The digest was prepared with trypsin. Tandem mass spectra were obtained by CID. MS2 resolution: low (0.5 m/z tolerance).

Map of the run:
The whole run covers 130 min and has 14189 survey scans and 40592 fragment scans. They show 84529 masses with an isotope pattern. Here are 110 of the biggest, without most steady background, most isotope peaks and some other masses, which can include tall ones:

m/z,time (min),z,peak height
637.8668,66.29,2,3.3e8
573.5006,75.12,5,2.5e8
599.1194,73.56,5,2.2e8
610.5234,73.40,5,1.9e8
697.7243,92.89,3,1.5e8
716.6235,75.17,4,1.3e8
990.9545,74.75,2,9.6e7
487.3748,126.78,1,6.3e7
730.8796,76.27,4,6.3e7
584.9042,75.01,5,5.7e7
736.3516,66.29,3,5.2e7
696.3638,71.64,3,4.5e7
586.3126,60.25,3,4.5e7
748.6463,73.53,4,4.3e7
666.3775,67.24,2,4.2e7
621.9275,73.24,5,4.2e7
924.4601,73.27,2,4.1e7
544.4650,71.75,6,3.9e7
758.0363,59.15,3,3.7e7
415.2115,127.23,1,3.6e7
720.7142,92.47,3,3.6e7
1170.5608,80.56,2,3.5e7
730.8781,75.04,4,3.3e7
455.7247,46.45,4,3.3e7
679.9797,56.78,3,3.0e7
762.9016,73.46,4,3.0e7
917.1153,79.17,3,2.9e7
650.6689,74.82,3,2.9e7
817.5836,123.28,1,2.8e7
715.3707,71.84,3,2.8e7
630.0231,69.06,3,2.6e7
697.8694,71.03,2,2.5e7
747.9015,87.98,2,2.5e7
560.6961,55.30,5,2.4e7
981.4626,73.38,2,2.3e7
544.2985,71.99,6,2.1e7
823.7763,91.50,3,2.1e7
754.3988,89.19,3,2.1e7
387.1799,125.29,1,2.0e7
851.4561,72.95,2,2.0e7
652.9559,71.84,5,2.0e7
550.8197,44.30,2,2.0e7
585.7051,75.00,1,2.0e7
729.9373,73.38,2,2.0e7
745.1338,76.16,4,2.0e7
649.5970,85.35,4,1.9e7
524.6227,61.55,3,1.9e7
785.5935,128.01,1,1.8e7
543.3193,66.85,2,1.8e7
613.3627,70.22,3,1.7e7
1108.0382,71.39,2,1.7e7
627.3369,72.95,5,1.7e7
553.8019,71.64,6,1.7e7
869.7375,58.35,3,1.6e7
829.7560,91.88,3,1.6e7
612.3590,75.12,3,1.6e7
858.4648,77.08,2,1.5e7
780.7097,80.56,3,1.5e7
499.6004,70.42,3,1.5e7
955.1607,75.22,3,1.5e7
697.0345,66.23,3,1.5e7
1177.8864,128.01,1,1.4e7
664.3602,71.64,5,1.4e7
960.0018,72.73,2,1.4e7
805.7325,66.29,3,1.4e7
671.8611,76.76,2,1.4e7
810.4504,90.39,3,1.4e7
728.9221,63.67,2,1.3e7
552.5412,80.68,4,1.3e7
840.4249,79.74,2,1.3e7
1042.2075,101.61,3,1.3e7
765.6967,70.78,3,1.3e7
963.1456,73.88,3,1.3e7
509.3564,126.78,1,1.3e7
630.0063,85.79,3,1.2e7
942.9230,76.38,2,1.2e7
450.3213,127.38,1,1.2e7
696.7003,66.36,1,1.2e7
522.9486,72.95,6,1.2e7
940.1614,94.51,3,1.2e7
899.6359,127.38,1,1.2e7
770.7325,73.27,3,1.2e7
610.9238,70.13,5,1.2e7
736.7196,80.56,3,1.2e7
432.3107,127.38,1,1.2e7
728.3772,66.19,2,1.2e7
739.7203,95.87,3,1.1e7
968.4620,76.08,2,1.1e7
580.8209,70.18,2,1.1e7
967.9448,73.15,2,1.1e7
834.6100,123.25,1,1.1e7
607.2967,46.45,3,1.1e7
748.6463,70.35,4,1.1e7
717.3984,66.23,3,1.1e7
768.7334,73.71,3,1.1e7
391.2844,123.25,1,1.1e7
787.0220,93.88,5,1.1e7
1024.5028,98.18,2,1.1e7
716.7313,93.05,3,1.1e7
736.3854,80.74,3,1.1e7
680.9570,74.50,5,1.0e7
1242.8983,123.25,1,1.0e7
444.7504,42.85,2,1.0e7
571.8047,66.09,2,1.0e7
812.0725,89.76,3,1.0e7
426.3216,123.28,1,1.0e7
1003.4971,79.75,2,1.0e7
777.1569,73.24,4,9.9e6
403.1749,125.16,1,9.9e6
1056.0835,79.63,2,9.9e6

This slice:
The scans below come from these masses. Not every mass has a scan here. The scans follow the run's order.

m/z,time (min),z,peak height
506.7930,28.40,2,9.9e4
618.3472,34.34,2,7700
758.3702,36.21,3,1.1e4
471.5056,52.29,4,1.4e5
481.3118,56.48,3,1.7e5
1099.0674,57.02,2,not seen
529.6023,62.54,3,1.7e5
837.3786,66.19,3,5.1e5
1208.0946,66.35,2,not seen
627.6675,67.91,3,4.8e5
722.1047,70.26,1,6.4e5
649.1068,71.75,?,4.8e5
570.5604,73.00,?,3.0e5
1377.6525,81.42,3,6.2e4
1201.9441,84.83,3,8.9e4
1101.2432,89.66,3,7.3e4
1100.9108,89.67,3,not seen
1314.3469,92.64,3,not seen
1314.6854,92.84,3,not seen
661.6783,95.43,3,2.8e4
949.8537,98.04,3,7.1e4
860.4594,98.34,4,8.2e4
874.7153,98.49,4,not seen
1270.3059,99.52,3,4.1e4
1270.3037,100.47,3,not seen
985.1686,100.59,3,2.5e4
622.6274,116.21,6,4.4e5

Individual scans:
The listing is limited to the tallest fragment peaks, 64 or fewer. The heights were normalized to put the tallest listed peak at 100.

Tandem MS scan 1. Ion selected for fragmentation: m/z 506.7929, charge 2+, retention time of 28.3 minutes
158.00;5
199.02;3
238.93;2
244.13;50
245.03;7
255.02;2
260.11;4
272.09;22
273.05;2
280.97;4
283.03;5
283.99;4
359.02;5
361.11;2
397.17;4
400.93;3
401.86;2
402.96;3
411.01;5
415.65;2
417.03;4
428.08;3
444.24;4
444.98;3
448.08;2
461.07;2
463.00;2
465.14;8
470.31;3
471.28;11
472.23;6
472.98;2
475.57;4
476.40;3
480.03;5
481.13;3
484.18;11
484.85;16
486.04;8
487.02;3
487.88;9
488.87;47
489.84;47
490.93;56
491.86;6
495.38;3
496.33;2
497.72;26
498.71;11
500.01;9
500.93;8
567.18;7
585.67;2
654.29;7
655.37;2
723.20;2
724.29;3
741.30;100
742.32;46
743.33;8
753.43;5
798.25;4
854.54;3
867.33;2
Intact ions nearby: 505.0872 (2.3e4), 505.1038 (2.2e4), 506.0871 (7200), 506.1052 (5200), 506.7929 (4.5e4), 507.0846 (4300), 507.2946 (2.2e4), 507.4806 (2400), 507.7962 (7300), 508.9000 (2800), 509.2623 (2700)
Best candidate: [Carbamidomethyl]-TISSGIHLK
Conf.: 0.65
Peak assignments: 741.30 [y7] | 244.13 [a2] | 742.32 [y7 13C] | 497.72 [parent-H2O++] | 272.09 [b2] | 654.29 [y6] | 567.18 [y5] | 359.02 [b3] | 753.43 [b7] | 397.17 [y3] | 260.11 [y2] | 724.29 [y7-NH3] | 854.54 [y8] | 428.08 [b4-H2O] | 655.37 [y6 13C]

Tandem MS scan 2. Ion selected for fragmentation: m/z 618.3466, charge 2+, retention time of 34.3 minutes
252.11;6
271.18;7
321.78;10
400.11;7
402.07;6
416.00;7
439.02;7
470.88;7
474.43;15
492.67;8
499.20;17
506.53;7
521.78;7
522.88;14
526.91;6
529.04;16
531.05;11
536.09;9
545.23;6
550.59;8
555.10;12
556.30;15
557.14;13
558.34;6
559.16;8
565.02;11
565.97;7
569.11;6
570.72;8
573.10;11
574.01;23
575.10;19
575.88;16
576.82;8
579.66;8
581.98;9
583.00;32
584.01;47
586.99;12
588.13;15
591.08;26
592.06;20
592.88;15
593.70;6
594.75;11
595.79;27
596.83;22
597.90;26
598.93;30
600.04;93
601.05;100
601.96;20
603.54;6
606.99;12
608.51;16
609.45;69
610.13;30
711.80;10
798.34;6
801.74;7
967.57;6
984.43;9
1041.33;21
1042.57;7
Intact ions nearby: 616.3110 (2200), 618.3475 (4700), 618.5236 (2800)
Best candidate: [Carbamidomethyl]-HGSVSIVVGAPR
Conf.: 0.60
Close rivals: H[Carbamidomethyl]GSVSIVVGAPR, probability 0.30
Positional isomers that this scan does not fully resolve.
Peak assignments, taking the likeliest candidate: 609.45 [parent-H2O++] | 1041.33 [y11] | 499.20 [y5] | 984.43 [y10] | 492.67 [y10++] | 400.11 [y4] | 798.34 [y8]

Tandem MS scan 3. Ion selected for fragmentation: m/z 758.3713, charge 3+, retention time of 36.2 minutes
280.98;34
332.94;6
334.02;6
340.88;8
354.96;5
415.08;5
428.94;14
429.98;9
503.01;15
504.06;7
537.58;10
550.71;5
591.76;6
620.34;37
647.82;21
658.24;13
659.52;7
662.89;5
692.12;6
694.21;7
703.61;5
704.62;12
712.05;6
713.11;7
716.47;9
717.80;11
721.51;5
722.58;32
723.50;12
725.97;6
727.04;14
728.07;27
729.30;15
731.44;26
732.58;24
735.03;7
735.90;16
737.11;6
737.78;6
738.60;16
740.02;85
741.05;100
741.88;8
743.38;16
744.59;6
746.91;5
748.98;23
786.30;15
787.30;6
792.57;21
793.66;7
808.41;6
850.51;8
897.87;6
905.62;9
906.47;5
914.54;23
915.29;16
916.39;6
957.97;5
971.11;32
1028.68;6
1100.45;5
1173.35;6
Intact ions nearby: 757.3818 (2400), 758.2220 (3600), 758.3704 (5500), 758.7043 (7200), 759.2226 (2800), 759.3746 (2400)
Best candidate: [Carbamidomethyl]-C[Carbamidomethyl]DLEDERVVGKEQGQNLAR
Conf.: 0.75
Close rivals: C[Carbamidomethyl]D[Carbamidomethyl]LEDERVVGKEQGQNLAR, probability 0.15
Positional isomers that this scan does not fully resolve.
Peak assignments, taking the likeliest candidate: 971.11 [y17++] | 728.07 [y13++] | 914.54 [y16++] | 647.82 [y17+++] | 792.57 [y14++] | 786.30 [y7] | 658.24 [y6] | 537.58 [b8++] | 332.94 [b2] | 787.30 [y7 13C] | 808.41 [b13++] | 1173.35 [b9] | 1028.68 [y18++] | 1100.45 [y10] | 550.71 [y10++] | 957.97 [b16++]

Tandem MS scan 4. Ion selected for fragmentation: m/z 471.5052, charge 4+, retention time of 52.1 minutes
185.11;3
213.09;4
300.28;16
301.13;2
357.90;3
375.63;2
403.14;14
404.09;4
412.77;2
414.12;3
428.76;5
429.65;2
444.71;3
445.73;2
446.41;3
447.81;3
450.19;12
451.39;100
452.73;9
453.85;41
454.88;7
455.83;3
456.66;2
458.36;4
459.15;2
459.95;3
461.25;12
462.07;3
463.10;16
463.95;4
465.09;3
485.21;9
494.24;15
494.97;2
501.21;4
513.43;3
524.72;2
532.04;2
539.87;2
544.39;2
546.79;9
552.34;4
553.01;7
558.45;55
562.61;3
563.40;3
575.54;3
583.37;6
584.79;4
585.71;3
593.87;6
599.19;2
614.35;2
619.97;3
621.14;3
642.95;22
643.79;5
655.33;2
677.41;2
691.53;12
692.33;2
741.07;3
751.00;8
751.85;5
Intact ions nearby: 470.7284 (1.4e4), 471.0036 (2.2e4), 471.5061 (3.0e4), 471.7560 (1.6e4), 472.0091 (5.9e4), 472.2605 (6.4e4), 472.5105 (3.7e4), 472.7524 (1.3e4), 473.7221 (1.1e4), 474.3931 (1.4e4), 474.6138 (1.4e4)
Best candidate: unknown

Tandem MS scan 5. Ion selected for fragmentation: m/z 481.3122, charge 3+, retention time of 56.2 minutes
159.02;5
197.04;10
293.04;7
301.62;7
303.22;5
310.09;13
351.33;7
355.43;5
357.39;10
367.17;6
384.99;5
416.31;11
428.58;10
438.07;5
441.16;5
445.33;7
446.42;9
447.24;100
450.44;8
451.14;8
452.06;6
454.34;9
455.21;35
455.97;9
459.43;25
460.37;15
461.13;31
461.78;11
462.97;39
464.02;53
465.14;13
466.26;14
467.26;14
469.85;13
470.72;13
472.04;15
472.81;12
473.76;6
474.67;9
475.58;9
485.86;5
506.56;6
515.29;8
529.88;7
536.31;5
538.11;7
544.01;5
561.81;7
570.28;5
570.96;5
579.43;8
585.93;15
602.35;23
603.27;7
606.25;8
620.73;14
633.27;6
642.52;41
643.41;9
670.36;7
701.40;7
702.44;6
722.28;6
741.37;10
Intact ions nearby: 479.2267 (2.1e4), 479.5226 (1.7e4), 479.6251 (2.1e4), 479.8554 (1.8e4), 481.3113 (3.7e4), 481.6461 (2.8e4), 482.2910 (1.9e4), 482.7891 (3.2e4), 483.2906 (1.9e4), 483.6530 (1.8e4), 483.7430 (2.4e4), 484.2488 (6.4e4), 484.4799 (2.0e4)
Best candidate: SALLRTVVSVLKR
Conf.: 0.99
Peak assignments: 464.02 [b9++] | 642.52 [y11++ or b6] | 455.21 [b9-H2O++] | 602.35 [y5] | 585.93 [y10++] | 416.31 [y3] | 741.37 [b7] | 475.58 [parent-H2O+++] | 451.14 [y8++] | 515.29 [y4] | 701.40 [y6] | 351.33 [y6++] | 603.27 [y5 13C] | 159.02 [b2] | 303.22 [y2]

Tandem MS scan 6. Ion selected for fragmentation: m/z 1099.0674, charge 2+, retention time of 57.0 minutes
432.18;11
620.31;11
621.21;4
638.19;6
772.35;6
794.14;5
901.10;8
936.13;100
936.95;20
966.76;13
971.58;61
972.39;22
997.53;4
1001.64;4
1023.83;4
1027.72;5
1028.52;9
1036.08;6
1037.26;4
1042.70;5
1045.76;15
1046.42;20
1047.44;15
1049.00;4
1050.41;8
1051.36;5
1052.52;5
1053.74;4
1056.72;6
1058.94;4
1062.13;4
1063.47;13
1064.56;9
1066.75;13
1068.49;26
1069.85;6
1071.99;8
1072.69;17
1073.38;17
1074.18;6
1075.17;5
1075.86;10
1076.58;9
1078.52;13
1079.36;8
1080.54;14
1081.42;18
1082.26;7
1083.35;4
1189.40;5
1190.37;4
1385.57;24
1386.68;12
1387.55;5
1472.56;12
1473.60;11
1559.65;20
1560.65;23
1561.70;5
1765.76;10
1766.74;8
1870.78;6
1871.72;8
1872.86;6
Best candidate: [Carbamidomethyl]-VVAPTISSPVC[Carbamidomethyl]QEQLVEAGR
Conf.: 0.35
Peak assignments: 936.13 [y17++] | 971.58 [y18++] | 1385.57 [y12] | 1560.65 [y14 13C] | 1559.65 [y14] | 1386.68 [y12 13C] | 1472.56 [y13] | 432.18 [y4] | 1473.60 [y13 13C] | 620.31 [b6-H2O] | 1765.76 [b16] | 1766.74 [b16 13C] | 901.10 [y8] | 1871.72 [y17 13C] | 638.19 [b6] | 772.35 [y7] | 1870.78 [y17] | 1189.40 [y10] | 621.21 [b6-H2O 13C] | 1190.37 [y10 13C]

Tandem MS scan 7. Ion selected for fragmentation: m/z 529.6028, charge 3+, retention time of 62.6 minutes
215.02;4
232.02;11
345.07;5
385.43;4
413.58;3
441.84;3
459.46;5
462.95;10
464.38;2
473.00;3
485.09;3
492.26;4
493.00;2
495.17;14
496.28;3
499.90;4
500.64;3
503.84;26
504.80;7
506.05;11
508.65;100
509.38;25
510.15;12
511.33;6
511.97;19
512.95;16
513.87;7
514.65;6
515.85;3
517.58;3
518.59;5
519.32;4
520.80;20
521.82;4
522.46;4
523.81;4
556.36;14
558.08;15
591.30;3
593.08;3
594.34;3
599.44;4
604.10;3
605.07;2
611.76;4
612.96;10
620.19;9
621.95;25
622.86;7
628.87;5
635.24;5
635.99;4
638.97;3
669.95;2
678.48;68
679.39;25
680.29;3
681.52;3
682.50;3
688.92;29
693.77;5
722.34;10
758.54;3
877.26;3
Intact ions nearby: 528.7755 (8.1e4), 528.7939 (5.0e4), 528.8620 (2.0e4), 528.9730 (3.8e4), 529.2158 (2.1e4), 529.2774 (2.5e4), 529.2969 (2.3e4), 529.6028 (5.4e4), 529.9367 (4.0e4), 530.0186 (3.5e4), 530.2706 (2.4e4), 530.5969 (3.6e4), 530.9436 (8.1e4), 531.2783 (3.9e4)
Best candidate: AC[Carbamidomethyl]LQMTITWHLGR
Conf.: 0.99
Peak assignments: 678.48 [y11++ or b11++] | 621.95 [b10++ or y10++] | 558.08 [y9++] | 232.02 [b2 or y2] | 506.05 [y12+++] | 612.96 [b10-H2O++ or y10-H2O++] | 492.26 [y8++] | 441.84 [y7++] | 758.54 [y12++]

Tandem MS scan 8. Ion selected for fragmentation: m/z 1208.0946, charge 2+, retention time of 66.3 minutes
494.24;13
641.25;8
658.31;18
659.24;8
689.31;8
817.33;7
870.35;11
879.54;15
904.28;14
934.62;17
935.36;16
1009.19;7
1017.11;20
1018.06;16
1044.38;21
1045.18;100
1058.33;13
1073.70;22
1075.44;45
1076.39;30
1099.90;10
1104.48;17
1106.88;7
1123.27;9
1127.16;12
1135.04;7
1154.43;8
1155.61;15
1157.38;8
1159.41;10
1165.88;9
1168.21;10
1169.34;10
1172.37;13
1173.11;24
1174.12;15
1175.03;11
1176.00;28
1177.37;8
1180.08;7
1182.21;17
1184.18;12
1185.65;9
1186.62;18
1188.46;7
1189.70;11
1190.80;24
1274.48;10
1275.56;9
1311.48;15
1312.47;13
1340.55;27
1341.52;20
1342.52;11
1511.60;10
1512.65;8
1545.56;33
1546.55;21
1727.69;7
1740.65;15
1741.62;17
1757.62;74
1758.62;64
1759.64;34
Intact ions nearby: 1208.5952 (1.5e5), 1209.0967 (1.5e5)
Best candidate: LGVLFQPDSFVHGNSGAGNNWAK
Conf.: 0.99
Peak assignments: 1757.62 [y17] | 1758.62 [y17 13C] | 1075.44 [y11] | 1545.56 [y15] | 1076.39 [y11 13C] | 1340.55 [b12] | 1546.55 [y15 13C] | 1017.11 [y19++] | 1341.52 [b12 13C] | 658.31 [b6] | 1741.62 [y17-NH3 13C] | 1104.48 [b10] | 879.54 [y17++] | 1740.65 [y17-NH3] | 1311.48 [y13] | 904.28 [y9] | 1312.47 [y13 13C] | 1058.33 [y11-NH3] | 870.35 [b8] | 1511.60 [b14] | 641.25 [b6-NH3] | 1512.65 [b14 13C] | 659.24 [b6 13C] | 689.31 [y6] | 817.33 [y8] | 1135.04 [b22++]

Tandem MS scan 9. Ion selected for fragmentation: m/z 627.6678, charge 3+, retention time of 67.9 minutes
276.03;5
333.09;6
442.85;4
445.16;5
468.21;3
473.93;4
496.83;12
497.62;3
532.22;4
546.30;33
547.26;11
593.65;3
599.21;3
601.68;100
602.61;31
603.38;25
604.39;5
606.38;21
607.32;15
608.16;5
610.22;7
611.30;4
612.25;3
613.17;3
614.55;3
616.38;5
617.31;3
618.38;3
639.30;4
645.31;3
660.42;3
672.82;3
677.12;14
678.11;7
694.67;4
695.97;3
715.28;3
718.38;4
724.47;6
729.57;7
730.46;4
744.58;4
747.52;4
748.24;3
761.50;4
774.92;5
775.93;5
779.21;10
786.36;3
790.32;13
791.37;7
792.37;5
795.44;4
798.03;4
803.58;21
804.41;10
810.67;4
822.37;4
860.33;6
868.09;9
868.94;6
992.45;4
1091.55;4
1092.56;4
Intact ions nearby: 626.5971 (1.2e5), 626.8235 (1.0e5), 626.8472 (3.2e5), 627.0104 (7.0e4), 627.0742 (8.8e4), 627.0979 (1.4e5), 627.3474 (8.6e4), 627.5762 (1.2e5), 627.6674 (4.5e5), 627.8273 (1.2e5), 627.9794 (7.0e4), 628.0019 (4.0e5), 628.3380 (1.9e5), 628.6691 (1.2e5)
Best candidate: [Carbamidomethyl]-VSHALAEGLGVIAC[Carbamidomethyl]IGEK
Conf.: 0.60
Close rivals: VSH[Carbamidomethyl]ALAEGLGVIAC[Carbamidomethyl]IGEK, probability 0.10
Positional isomers that this scan does not fully resolve.
Peak assignments, taking the likeliest candidate: 546.30 [b11++] | 606.38 [y5] | 803.58 [b16++] | 677.12 [y6] | 790.32 [y7] | 496.83 [b10++] | 868.09 [b17++] | 678.11 [y6 13C] | 791.37 [y7 13C] | 333.09 [y3] | 774.92 [b15++] | 276.03 [y2] | 992.45 [b10] | 718.38 [b14++] | 822.37 [b8] | 1091.55 [b11] | 473.93 [y9++] | 468.21 [b9++] | 715.28 [y14++]

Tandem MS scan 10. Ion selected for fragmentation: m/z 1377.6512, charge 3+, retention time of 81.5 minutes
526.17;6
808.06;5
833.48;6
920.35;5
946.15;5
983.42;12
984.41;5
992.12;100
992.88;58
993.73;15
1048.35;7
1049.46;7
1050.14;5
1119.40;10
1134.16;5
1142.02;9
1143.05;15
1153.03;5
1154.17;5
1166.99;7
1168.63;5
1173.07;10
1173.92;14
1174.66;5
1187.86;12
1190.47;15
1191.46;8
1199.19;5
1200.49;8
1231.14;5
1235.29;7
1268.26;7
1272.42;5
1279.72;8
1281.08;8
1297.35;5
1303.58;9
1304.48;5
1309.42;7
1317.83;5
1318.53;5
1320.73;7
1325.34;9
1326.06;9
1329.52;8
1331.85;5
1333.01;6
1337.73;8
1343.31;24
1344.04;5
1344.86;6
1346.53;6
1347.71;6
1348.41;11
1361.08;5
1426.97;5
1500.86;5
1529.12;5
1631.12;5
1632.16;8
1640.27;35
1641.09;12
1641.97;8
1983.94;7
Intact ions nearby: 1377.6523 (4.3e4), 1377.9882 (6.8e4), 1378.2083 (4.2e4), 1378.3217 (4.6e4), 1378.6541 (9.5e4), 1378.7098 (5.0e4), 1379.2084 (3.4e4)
Best candidate: [Gln->pyro-Glu]-QAFLQGPKPGQQDPVLVSC[Carbamidomethyl]DGSASC[Carbamidomethyl]TVVEC[Carbamidomethyl]ELREMVR
Conf.: 0.60
Peak assignments: 992.12 [y17++] | 1173.92 [b23-H2O++ or b23-NH3++] | 1187.86 [y32+++] | 1173.07 [y20++] | 1303.58 [y10-NH3] | 1320.73 [y10] | 1304.48 [y10-NH3 13C]

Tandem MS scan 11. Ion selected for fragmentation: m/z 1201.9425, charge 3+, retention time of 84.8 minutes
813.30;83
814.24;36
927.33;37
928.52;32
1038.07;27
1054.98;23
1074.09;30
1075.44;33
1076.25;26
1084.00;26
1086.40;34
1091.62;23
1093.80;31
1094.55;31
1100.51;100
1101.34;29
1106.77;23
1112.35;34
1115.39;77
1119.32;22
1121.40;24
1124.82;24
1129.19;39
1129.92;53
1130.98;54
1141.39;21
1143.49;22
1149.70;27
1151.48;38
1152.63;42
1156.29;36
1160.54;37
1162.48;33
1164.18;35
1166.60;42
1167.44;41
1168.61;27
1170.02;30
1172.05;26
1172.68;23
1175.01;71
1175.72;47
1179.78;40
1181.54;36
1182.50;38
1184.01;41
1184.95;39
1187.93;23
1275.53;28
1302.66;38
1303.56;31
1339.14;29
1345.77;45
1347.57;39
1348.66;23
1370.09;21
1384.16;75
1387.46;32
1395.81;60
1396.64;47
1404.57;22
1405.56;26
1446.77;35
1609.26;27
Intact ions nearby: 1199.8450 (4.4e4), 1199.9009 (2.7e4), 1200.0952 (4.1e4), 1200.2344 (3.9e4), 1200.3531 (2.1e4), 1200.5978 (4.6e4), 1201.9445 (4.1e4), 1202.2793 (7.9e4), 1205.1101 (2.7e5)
Best candidate: LNSKPQDLTDAYGPPSNFLEIDIFNPQTVGVGR isolated at M+1
Conf.: 0.75
Close rivals: LN[Deamidated]SKPQDLTDAYGPPSNFLEIDIFNPQTVGVGR, probability 0.05
Peak assignments, taking the likeliest candidate: 1100.51 [y20++] | 813.30 [y8] | 1395.81 [b25++] | 1129.19 [y21++] | 1302.66 [y12] | 1151.48 [b21++] | 927.33 [y9] | 814.24 [y8 13C] | 1164.18 [y32+++] | 1112.35 [b10] | 1094.55 [b20++] | 1339.14 [b24++]

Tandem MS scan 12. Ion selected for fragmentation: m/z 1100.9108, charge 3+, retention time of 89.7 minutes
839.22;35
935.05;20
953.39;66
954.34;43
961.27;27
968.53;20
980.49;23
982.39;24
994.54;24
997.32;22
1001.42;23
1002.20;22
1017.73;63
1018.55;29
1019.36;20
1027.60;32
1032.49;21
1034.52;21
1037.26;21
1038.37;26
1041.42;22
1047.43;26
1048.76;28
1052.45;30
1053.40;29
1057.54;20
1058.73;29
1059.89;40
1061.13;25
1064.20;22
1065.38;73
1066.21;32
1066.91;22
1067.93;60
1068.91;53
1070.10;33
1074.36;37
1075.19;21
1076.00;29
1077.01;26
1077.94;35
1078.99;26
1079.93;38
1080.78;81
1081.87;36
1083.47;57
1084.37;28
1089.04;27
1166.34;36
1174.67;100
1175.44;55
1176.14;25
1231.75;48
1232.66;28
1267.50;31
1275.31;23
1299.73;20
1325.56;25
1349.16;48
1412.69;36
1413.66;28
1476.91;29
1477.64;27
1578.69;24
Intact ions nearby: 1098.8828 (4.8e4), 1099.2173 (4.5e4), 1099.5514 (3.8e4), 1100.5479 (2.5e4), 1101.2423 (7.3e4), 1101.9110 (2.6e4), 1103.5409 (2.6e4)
Best candidate: SLIPSYIRDSAAAVVVYDITNVNSFQQTTK
Conf.: 0.90
Peak assignments: 1174.67 [b22++] | 953.39 [y8] | 1017.73 [b19++] | 1067.93 [b20++] | 1349.16 [b25++] | 1231.75 [b23++] | 954.34 [y8 13C] | 1412.69 [b26++] | 1166.34 [y10] | 839.22 [y7] | 1267.50 [y11] | 1052.45 [y9] | 1476.91 [b27++] | 1477.64 [y13-H2O] | 1275.31 [b24++]

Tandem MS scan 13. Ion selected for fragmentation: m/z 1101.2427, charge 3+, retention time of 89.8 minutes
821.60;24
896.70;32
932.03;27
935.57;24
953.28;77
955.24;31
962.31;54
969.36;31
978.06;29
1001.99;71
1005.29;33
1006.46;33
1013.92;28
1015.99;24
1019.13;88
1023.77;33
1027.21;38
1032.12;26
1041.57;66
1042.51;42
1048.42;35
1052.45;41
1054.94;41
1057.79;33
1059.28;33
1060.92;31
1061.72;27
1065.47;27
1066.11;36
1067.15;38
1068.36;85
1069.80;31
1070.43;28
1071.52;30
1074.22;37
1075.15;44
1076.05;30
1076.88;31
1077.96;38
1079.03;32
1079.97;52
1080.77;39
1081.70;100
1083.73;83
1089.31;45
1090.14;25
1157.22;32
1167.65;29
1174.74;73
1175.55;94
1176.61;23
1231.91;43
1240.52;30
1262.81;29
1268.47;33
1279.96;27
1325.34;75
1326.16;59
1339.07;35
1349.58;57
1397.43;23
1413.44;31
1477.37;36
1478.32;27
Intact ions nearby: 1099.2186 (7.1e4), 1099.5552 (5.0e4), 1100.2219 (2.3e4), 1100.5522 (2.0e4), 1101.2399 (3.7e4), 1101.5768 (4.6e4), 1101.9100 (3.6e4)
Best candidate: SLIPSYIRDSAAAVVVYDITNVNSFQQTTK isolated at M+1
Conf.: 0.45
Close rivals: SLIPSYIRDSAAAVVVYDITN[Deamidated]VNSFQQTTK, probability 0.05
A deamidated peptide is hard to tell from a heavier isotope of the unmodified one.
Peak assignments, taking the likeliest candidate: 1068.36 [b20++] | 953.28 [y8] | 1174.74 [b22++] | 1231.91 [b23++] | 1052.45 [y9] | 1013.92 [y18++] | 935.57 [y8-H2O or y25+++]

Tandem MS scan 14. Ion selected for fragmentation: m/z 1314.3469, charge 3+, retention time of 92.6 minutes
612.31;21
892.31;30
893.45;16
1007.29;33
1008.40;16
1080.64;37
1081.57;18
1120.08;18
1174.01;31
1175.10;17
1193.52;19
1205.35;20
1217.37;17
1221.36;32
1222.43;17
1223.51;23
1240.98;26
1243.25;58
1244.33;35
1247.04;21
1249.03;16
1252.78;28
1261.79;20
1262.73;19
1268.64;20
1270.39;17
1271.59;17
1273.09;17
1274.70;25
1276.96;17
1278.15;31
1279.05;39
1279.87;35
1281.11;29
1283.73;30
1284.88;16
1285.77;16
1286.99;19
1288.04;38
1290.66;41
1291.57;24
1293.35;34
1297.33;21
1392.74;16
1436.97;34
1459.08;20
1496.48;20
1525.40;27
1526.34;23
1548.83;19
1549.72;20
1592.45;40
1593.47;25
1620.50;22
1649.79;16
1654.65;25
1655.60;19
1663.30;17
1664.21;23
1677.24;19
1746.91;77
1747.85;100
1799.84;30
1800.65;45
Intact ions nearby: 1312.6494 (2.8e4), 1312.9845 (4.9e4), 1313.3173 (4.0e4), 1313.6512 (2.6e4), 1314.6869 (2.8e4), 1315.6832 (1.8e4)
Best candidate: STFLPVLSSVQNLAHPPEVVLTDFQTLDGSQYNPVK
Conf.: 0.90
Peak assignments: 1746.91 [y32++] | 1592.45 [y29++] | 1007.29 [y9] | 1221.36 [y11] | 1174.01 [y21++] | 1278.15 [y23++] | 892.31 [y8] | 1799.84 [b33++] | 1525.40 [b28++] | 1223.51 [b23++] | 1496.48 [y13] | 1548.83 [y28++] | 1222.43 [y11 13C] | 1008.40 [y9 13C] | 893.45 [y8 13C]

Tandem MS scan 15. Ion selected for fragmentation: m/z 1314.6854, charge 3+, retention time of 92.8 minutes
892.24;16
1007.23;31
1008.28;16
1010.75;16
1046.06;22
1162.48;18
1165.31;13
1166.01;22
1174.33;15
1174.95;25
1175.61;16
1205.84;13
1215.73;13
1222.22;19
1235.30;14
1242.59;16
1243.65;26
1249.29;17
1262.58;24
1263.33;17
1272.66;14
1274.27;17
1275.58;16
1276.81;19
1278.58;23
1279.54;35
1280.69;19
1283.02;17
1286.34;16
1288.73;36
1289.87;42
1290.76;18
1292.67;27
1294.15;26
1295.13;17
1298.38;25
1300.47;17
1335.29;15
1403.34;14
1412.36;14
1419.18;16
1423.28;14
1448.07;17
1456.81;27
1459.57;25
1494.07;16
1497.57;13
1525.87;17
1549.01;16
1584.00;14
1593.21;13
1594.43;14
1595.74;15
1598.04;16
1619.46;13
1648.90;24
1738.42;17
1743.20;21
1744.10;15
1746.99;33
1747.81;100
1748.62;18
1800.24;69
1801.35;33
Best candidate: STFLPVLSSVQNLAHPPEVVLTDFQTLDGSQYNPVK isolated at M+1
Conf.: 0.30
Peak assignments: 1800.24 [b33++] | 1746.99 [y32++] | 1007.23 [y9] | 1648.90 [y30++] | 1743.20 [b32++] | 1008.28 [y9 13C] | 1242.59 [y22++] | 1549.01 [y28++] | 1174.33 [y21++]

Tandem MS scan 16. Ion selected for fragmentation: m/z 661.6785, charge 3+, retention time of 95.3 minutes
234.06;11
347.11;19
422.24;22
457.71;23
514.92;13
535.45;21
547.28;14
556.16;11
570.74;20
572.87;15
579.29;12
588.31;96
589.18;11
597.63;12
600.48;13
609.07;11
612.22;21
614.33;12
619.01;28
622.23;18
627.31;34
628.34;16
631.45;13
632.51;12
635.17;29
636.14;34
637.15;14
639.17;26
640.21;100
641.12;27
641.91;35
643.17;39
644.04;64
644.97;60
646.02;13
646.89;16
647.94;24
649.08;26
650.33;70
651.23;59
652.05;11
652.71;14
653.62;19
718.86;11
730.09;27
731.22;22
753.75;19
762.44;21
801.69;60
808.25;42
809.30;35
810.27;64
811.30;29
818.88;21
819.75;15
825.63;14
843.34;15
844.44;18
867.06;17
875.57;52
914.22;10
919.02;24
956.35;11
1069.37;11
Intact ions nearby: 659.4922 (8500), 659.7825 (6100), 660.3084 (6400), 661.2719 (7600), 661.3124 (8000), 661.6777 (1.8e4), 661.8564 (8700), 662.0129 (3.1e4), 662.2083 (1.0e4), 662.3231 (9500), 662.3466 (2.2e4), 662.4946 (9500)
Best candidate: [Carbamidomethyl]-AGATSEGVLANFFNSLLSK
Conf.: 0.20
Close rivals: AGATSE[Carbamidomethyl]GVLANFFNSLLSK, probability 0.05
Positional isomers that this scan does not fully resolve.
Peak assignments, taking the likeliest candidate: 588.31 [b12++] | 875.57 [b17++] | 808.25 [y7] | 627.31 [y11++] | 919.02 [b18++ or y18-H2O++] | 457.71 [b10++] | 422.24 [b9++] | 818.88 [b16++] | 535.45 [y9++] | 762.44 [b15++] | 570.74 [y10++] | 347.11 [y3] | 843.34 [b9] | 547.28 [y5] | 514.92 [b11++] | 631.45 [b7] | 1069.37 [y9] | 556.16 [b6-H2O] | 718.86 [b14++] | 234.06 [y2]

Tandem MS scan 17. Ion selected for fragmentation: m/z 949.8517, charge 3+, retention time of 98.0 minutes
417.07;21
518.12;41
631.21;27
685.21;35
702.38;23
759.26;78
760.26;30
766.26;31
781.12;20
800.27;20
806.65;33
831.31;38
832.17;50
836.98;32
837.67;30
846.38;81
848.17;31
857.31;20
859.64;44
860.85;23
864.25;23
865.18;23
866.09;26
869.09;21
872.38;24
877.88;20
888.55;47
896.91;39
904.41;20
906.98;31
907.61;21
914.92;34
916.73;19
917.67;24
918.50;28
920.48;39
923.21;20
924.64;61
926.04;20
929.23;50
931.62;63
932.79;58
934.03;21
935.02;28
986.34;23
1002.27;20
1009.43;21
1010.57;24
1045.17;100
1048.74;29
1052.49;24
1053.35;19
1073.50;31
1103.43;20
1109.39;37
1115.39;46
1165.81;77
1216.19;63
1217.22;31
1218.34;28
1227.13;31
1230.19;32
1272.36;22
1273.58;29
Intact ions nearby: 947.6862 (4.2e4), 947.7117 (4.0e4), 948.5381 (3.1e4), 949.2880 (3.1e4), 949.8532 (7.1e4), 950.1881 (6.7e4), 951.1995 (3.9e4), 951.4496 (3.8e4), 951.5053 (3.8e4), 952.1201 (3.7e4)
Best candidate: [Carbamidomethyl]-LLLYSNQLTSVDSGLLSNLGALTELR
Conf.: 0.30
Peak assignments: 1045.17 [b19++] | 759.26 [y7] | 1165.81 [b22++] | 1216.19 [b23++] | 931.62 [b17++] | 518.12 [y4] | 831.31 [b15++] | 1109.39 [b21++] | 1073.50 [y10] | 760.26 [y7 13C] | 631.21 [y5] | 872.38 [y8 or b7-NH3] | 986.34 [y9] | 702.38 [y6] | 417.07 [y3] | 1103.43 [b9]

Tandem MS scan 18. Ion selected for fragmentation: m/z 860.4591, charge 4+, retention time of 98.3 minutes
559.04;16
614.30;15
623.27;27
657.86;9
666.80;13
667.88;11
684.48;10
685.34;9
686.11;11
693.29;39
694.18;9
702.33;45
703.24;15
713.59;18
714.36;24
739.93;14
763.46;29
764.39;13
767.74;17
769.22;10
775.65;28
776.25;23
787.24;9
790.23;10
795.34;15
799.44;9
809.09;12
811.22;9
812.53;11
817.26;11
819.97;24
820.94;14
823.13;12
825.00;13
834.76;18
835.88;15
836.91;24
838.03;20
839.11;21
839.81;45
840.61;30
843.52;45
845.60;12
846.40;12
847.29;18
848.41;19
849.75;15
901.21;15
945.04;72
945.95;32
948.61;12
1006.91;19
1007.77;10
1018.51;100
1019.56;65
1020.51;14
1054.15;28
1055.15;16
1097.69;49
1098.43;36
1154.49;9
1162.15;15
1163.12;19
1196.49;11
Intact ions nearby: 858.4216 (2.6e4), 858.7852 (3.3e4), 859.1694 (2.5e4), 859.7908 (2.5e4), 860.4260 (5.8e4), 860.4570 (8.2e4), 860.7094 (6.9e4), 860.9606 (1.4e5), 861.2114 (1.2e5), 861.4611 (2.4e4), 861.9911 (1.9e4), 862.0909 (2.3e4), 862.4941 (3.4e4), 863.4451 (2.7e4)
Best candidate: ASLDRPFTDLESAFYSIVGLSSLGVQVPDVKK
Conf.: 0.90
Peak assignments: 1018.51 [y19++ or y28+++] | 945.04 [y18++] | 1097.69 [y21++] | 702.33 [b13++] | 1098.43 [b31+++ or b10-H2O] | 1054.15 [y20++] | 623.27 [b6-NH3 or b11++] | 819.97 [y16++] | 1006.91 [b18++] | 1162.15 [y22++] | 901.21 [b16++]

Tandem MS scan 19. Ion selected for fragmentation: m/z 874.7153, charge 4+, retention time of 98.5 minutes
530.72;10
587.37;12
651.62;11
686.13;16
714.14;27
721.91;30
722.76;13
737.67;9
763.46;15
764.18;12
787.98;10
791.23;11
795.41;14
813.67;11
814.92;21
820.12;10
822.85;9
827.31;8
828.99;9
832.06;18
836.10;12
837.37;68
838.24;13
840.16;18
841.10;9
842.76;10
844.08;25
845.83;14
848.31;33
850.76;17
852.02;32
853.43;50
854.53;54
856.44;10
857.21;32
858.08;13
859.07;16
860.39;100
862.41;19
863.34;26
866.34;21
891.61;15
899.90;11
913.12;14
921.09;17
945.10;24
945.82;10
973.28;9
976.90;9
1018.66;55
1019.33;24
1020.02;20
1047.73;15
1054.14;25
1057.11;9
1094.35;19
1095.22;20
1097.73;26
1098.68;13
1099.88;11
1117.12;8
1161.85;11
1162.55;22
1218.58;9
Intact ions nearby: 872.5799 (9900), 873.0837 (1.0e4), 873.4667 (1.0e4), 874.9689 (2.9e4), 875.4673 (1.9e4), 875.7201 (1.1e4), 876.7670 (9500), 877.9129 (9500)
Best candidate: [Carbamidomethyl]-ASLDRPFTDLESAFYSIVGLSSLGVQVPDVKK
Conf.: 0.20
Close rivals: ASLD[Carbamidomethyl]RPFTDLESAFYSIVGLSSLGVQVPDVKK, probability 0.05
Positional isomers that this scan does not fully resolve.
Peak assignments, taking the likeliest candidate: 1018.66 [y19++] | 1097.73 [y21++] | 1054.14 [y20++] | 945.10 [y18++] | 587.37 [b10++] | 813.67 [y7] | 820.12 [y16++] | 1218.58 [y23++]

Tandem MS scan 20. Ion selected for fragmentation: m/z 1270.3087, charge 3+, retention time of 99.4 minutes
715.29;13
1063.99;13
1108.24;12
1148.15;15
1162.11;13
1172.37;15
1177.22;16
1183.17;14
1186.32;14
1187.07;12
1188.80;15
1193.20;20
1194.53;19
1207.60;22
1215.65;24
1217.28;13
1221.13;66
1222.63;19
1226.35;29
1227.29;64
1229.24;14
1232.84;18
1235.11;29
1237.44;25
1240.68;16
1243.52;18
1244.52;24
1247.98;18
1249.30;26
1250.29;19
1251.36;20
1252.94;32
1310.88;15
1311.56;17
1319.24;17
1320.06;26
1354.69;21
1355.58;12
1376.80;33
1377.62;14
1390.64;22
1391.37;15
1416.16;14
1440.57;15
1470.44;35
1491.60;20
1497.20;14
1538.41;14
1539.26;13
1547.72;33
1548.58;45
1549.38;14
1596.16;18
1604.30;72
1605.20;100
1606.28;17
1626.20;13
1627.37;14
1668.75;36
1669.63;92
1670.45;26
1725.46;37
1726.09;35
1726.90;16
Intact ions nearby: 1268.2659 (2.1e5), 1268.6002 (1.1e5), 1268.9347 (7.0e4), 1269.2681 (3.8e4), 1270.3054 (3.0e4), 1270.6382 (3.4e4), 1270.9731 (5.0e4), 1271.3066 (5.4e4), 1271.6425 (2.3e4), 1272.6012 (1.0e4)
Best candidate: TIDDLEETLASAKEENVEIH[Carbamidomethyl]QTLDQTLLELNNL
Conf.: 0.15
Close rivals: TIDDLEETLASAKEE[Carbamidomethyl]NVEIHQTLDQTLLELNNL, probability 0.05; TIDDLEETLASAKE[Carbamidomethyl]ENVEIHQTLDQTLLELNNL, probability 0.05; TIDDLEETLASAKEENVE[Carbamidomethyl]IHQTLDQTLLELNNL, probability 0.05
Positional isomers that this scan does not fully resolve.
Peak assignments, taking the likeliest candidate: 1604.30 [b28++] | 1725.46 [b30++] | 1668.75 [b29++] | 1547.72 [b27++] | 1376.80 [b24++] | 1390.64 [y24++] | 1354.69 [y23++] | 1491.60 [b26++] | 1311.56 [y22++] | 1319.24 [b23++] | 1148.15 [b20++] | 1440.57 [b25++] | 1188.80 [b31+++ or b11] | 1497.20 [y26++] | 1626.20 [y28++] | 715.29 [y6]

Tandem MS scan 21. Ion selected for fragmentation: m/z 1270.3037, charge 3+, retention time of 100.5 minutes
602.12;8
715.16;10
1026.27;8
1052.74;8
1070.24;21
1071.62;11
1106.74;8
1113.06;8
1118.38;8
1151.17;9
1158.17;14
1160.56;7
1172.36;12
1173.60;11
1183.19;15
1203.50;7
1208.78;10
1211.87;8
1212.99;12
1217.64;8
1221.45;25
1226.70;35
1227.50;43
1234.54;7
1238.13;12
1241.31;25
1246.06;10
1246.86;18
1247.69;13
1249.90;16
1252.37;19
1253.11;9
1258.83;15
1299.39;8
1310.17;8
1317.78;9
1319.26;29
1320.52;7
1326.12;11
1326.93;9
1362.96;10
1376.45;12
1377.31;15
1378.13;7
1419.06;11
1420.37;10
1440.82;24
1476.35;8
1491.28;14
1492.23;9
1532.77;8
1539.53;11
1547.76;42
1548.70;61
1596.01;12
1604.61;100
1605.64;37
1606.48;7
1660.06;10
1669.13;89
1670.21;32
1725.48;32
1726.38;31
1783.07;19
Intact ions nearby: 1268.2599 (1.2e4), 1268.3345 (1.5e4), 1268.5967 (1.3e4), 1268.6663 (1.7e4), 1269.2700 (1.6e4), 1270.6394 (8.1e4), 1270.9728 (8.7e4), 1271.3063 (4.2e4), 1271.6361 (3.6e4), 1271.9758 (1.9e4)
Best candidate: unknown

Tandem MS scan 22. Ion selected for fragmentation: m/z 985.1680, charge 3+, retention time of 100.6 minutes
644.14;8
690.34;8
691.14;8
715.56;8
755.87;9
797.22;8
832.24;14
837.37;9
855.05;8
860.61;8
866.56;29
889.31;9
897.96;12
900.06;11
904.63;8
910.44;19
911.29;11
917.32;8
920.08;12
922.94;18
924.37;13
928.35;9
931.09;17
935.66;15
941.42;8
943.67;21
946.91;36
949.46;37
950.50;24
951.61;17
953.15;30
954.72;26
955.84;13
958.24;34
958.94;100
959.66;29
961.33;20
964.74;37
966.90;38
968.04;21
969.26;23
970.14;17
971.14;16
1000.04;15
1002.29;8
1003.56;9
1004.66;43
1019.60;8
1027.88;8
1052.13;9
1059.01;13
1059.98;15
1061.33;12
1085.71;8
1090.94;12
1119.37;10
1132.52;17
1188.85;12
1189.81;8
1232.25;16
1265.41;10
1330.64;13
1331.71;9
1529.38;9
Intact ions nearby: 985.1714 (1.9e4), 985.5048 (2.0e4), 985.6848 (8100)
Best candidate: EAGLSNLFGESIDDPQESILFLSTLTR isolated at M+1
Conf.: 0.70
Peak assignments: 1232.25 [b23++] | 832.24 [b8] | 924.37 [y16++] | 1188.85 [b22++] | 1061.33 [y19++] | 889.31 [b9] | 837.37 [y7 or b16++] | 1002.29 [b19++] | 690.34 [y6]

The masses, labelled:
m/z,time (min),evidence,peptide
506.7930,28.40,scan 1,[Carbamidomethyl]-TISSGIHLK (uncertain)
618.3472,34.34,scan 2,[Carbamidomethyl]-HGSVSIVVGAPR (site uncertain)
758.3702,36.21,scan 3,[Carbamidomethyl]-C[Carbamidomethyl]DLEDERVVGKEQGQNLAR (site uncertain)
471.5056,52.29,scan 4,unlabelled
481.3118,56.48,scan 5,SALLRTVVSVLKR
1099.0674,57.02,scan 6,[Carbamidomethyl]-VVAPTISSPVC[Carbamidomethyl]QEQLVEAGR (only a guess)
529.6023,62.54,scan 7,AC[Carbamidomethyl]LQMTITWHLGR
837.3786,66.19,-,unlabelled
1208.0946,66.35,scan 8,LGVLFQPDSFVHGNSGAGNNWAK
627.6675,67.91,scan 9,[Carbamidomethyl]-VSHALAEGLGVIAC[Carbamidomethyl]IGEK (uncertain)
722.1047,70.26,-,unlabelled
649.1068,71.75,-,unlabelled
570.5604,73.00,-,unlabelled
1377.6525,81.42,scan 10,[Gln->pyro-Glu]-QAFLQGPKPGQQDPVLVSC[Carbamidomethyl]DGSASC[Carbamidomethyl]TVVEC[Carbamidomethyl]ELREMVR (uncertain)
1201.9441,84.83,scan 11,LNSKPQDLTDAYGPPSNFLEIDIFNPQTVGVGR isolated at M+1 (uncertain)
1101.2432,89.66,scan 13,SLIPSYIRDSAAAVVVYDITNVNSFQQTTK isolated at M+1 (only a guess)
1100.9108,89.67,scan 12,SLIPSYIRDSAAAVVVYDITNVNSFQQTTK
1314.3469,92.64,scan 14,STFLPVLSSVQNLAHPPEVVLTDFQTLDGSQYNPVK
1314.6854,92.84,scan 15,STFLPVLSSVQNLAHPPEVVLTDFQTLDGSQYNPVK isolated at M+1 (only a guess)
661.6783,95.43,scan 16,[Carbamidomethyl]-AGATSEGVLANFFNSLLSK (only a guess)
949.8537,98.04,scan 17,[Carbamidomethyl]-LLLYSNQLTSVDSGLLSNLGALTELR (only a guess)
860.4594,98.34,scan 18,ASLDRPFTDLESAFYSIVGLSSLGVQVPDVKK
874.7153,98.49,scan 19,[Carbamidomethyl]-ASLDRPFTDLESAFYSIVGLSSLGVQVPDVKK (only a guess)
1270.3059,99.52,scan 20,TIDDLEETLASAKEENVEIH[Carbamidomethyl]QTLDQTLLELNNL (only a guess)
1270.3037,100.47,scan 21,unlabelled
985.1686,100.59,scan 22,EAGLSNLFGESIDDPQESILFLSTLTR isolated at M+1 (uncertain)
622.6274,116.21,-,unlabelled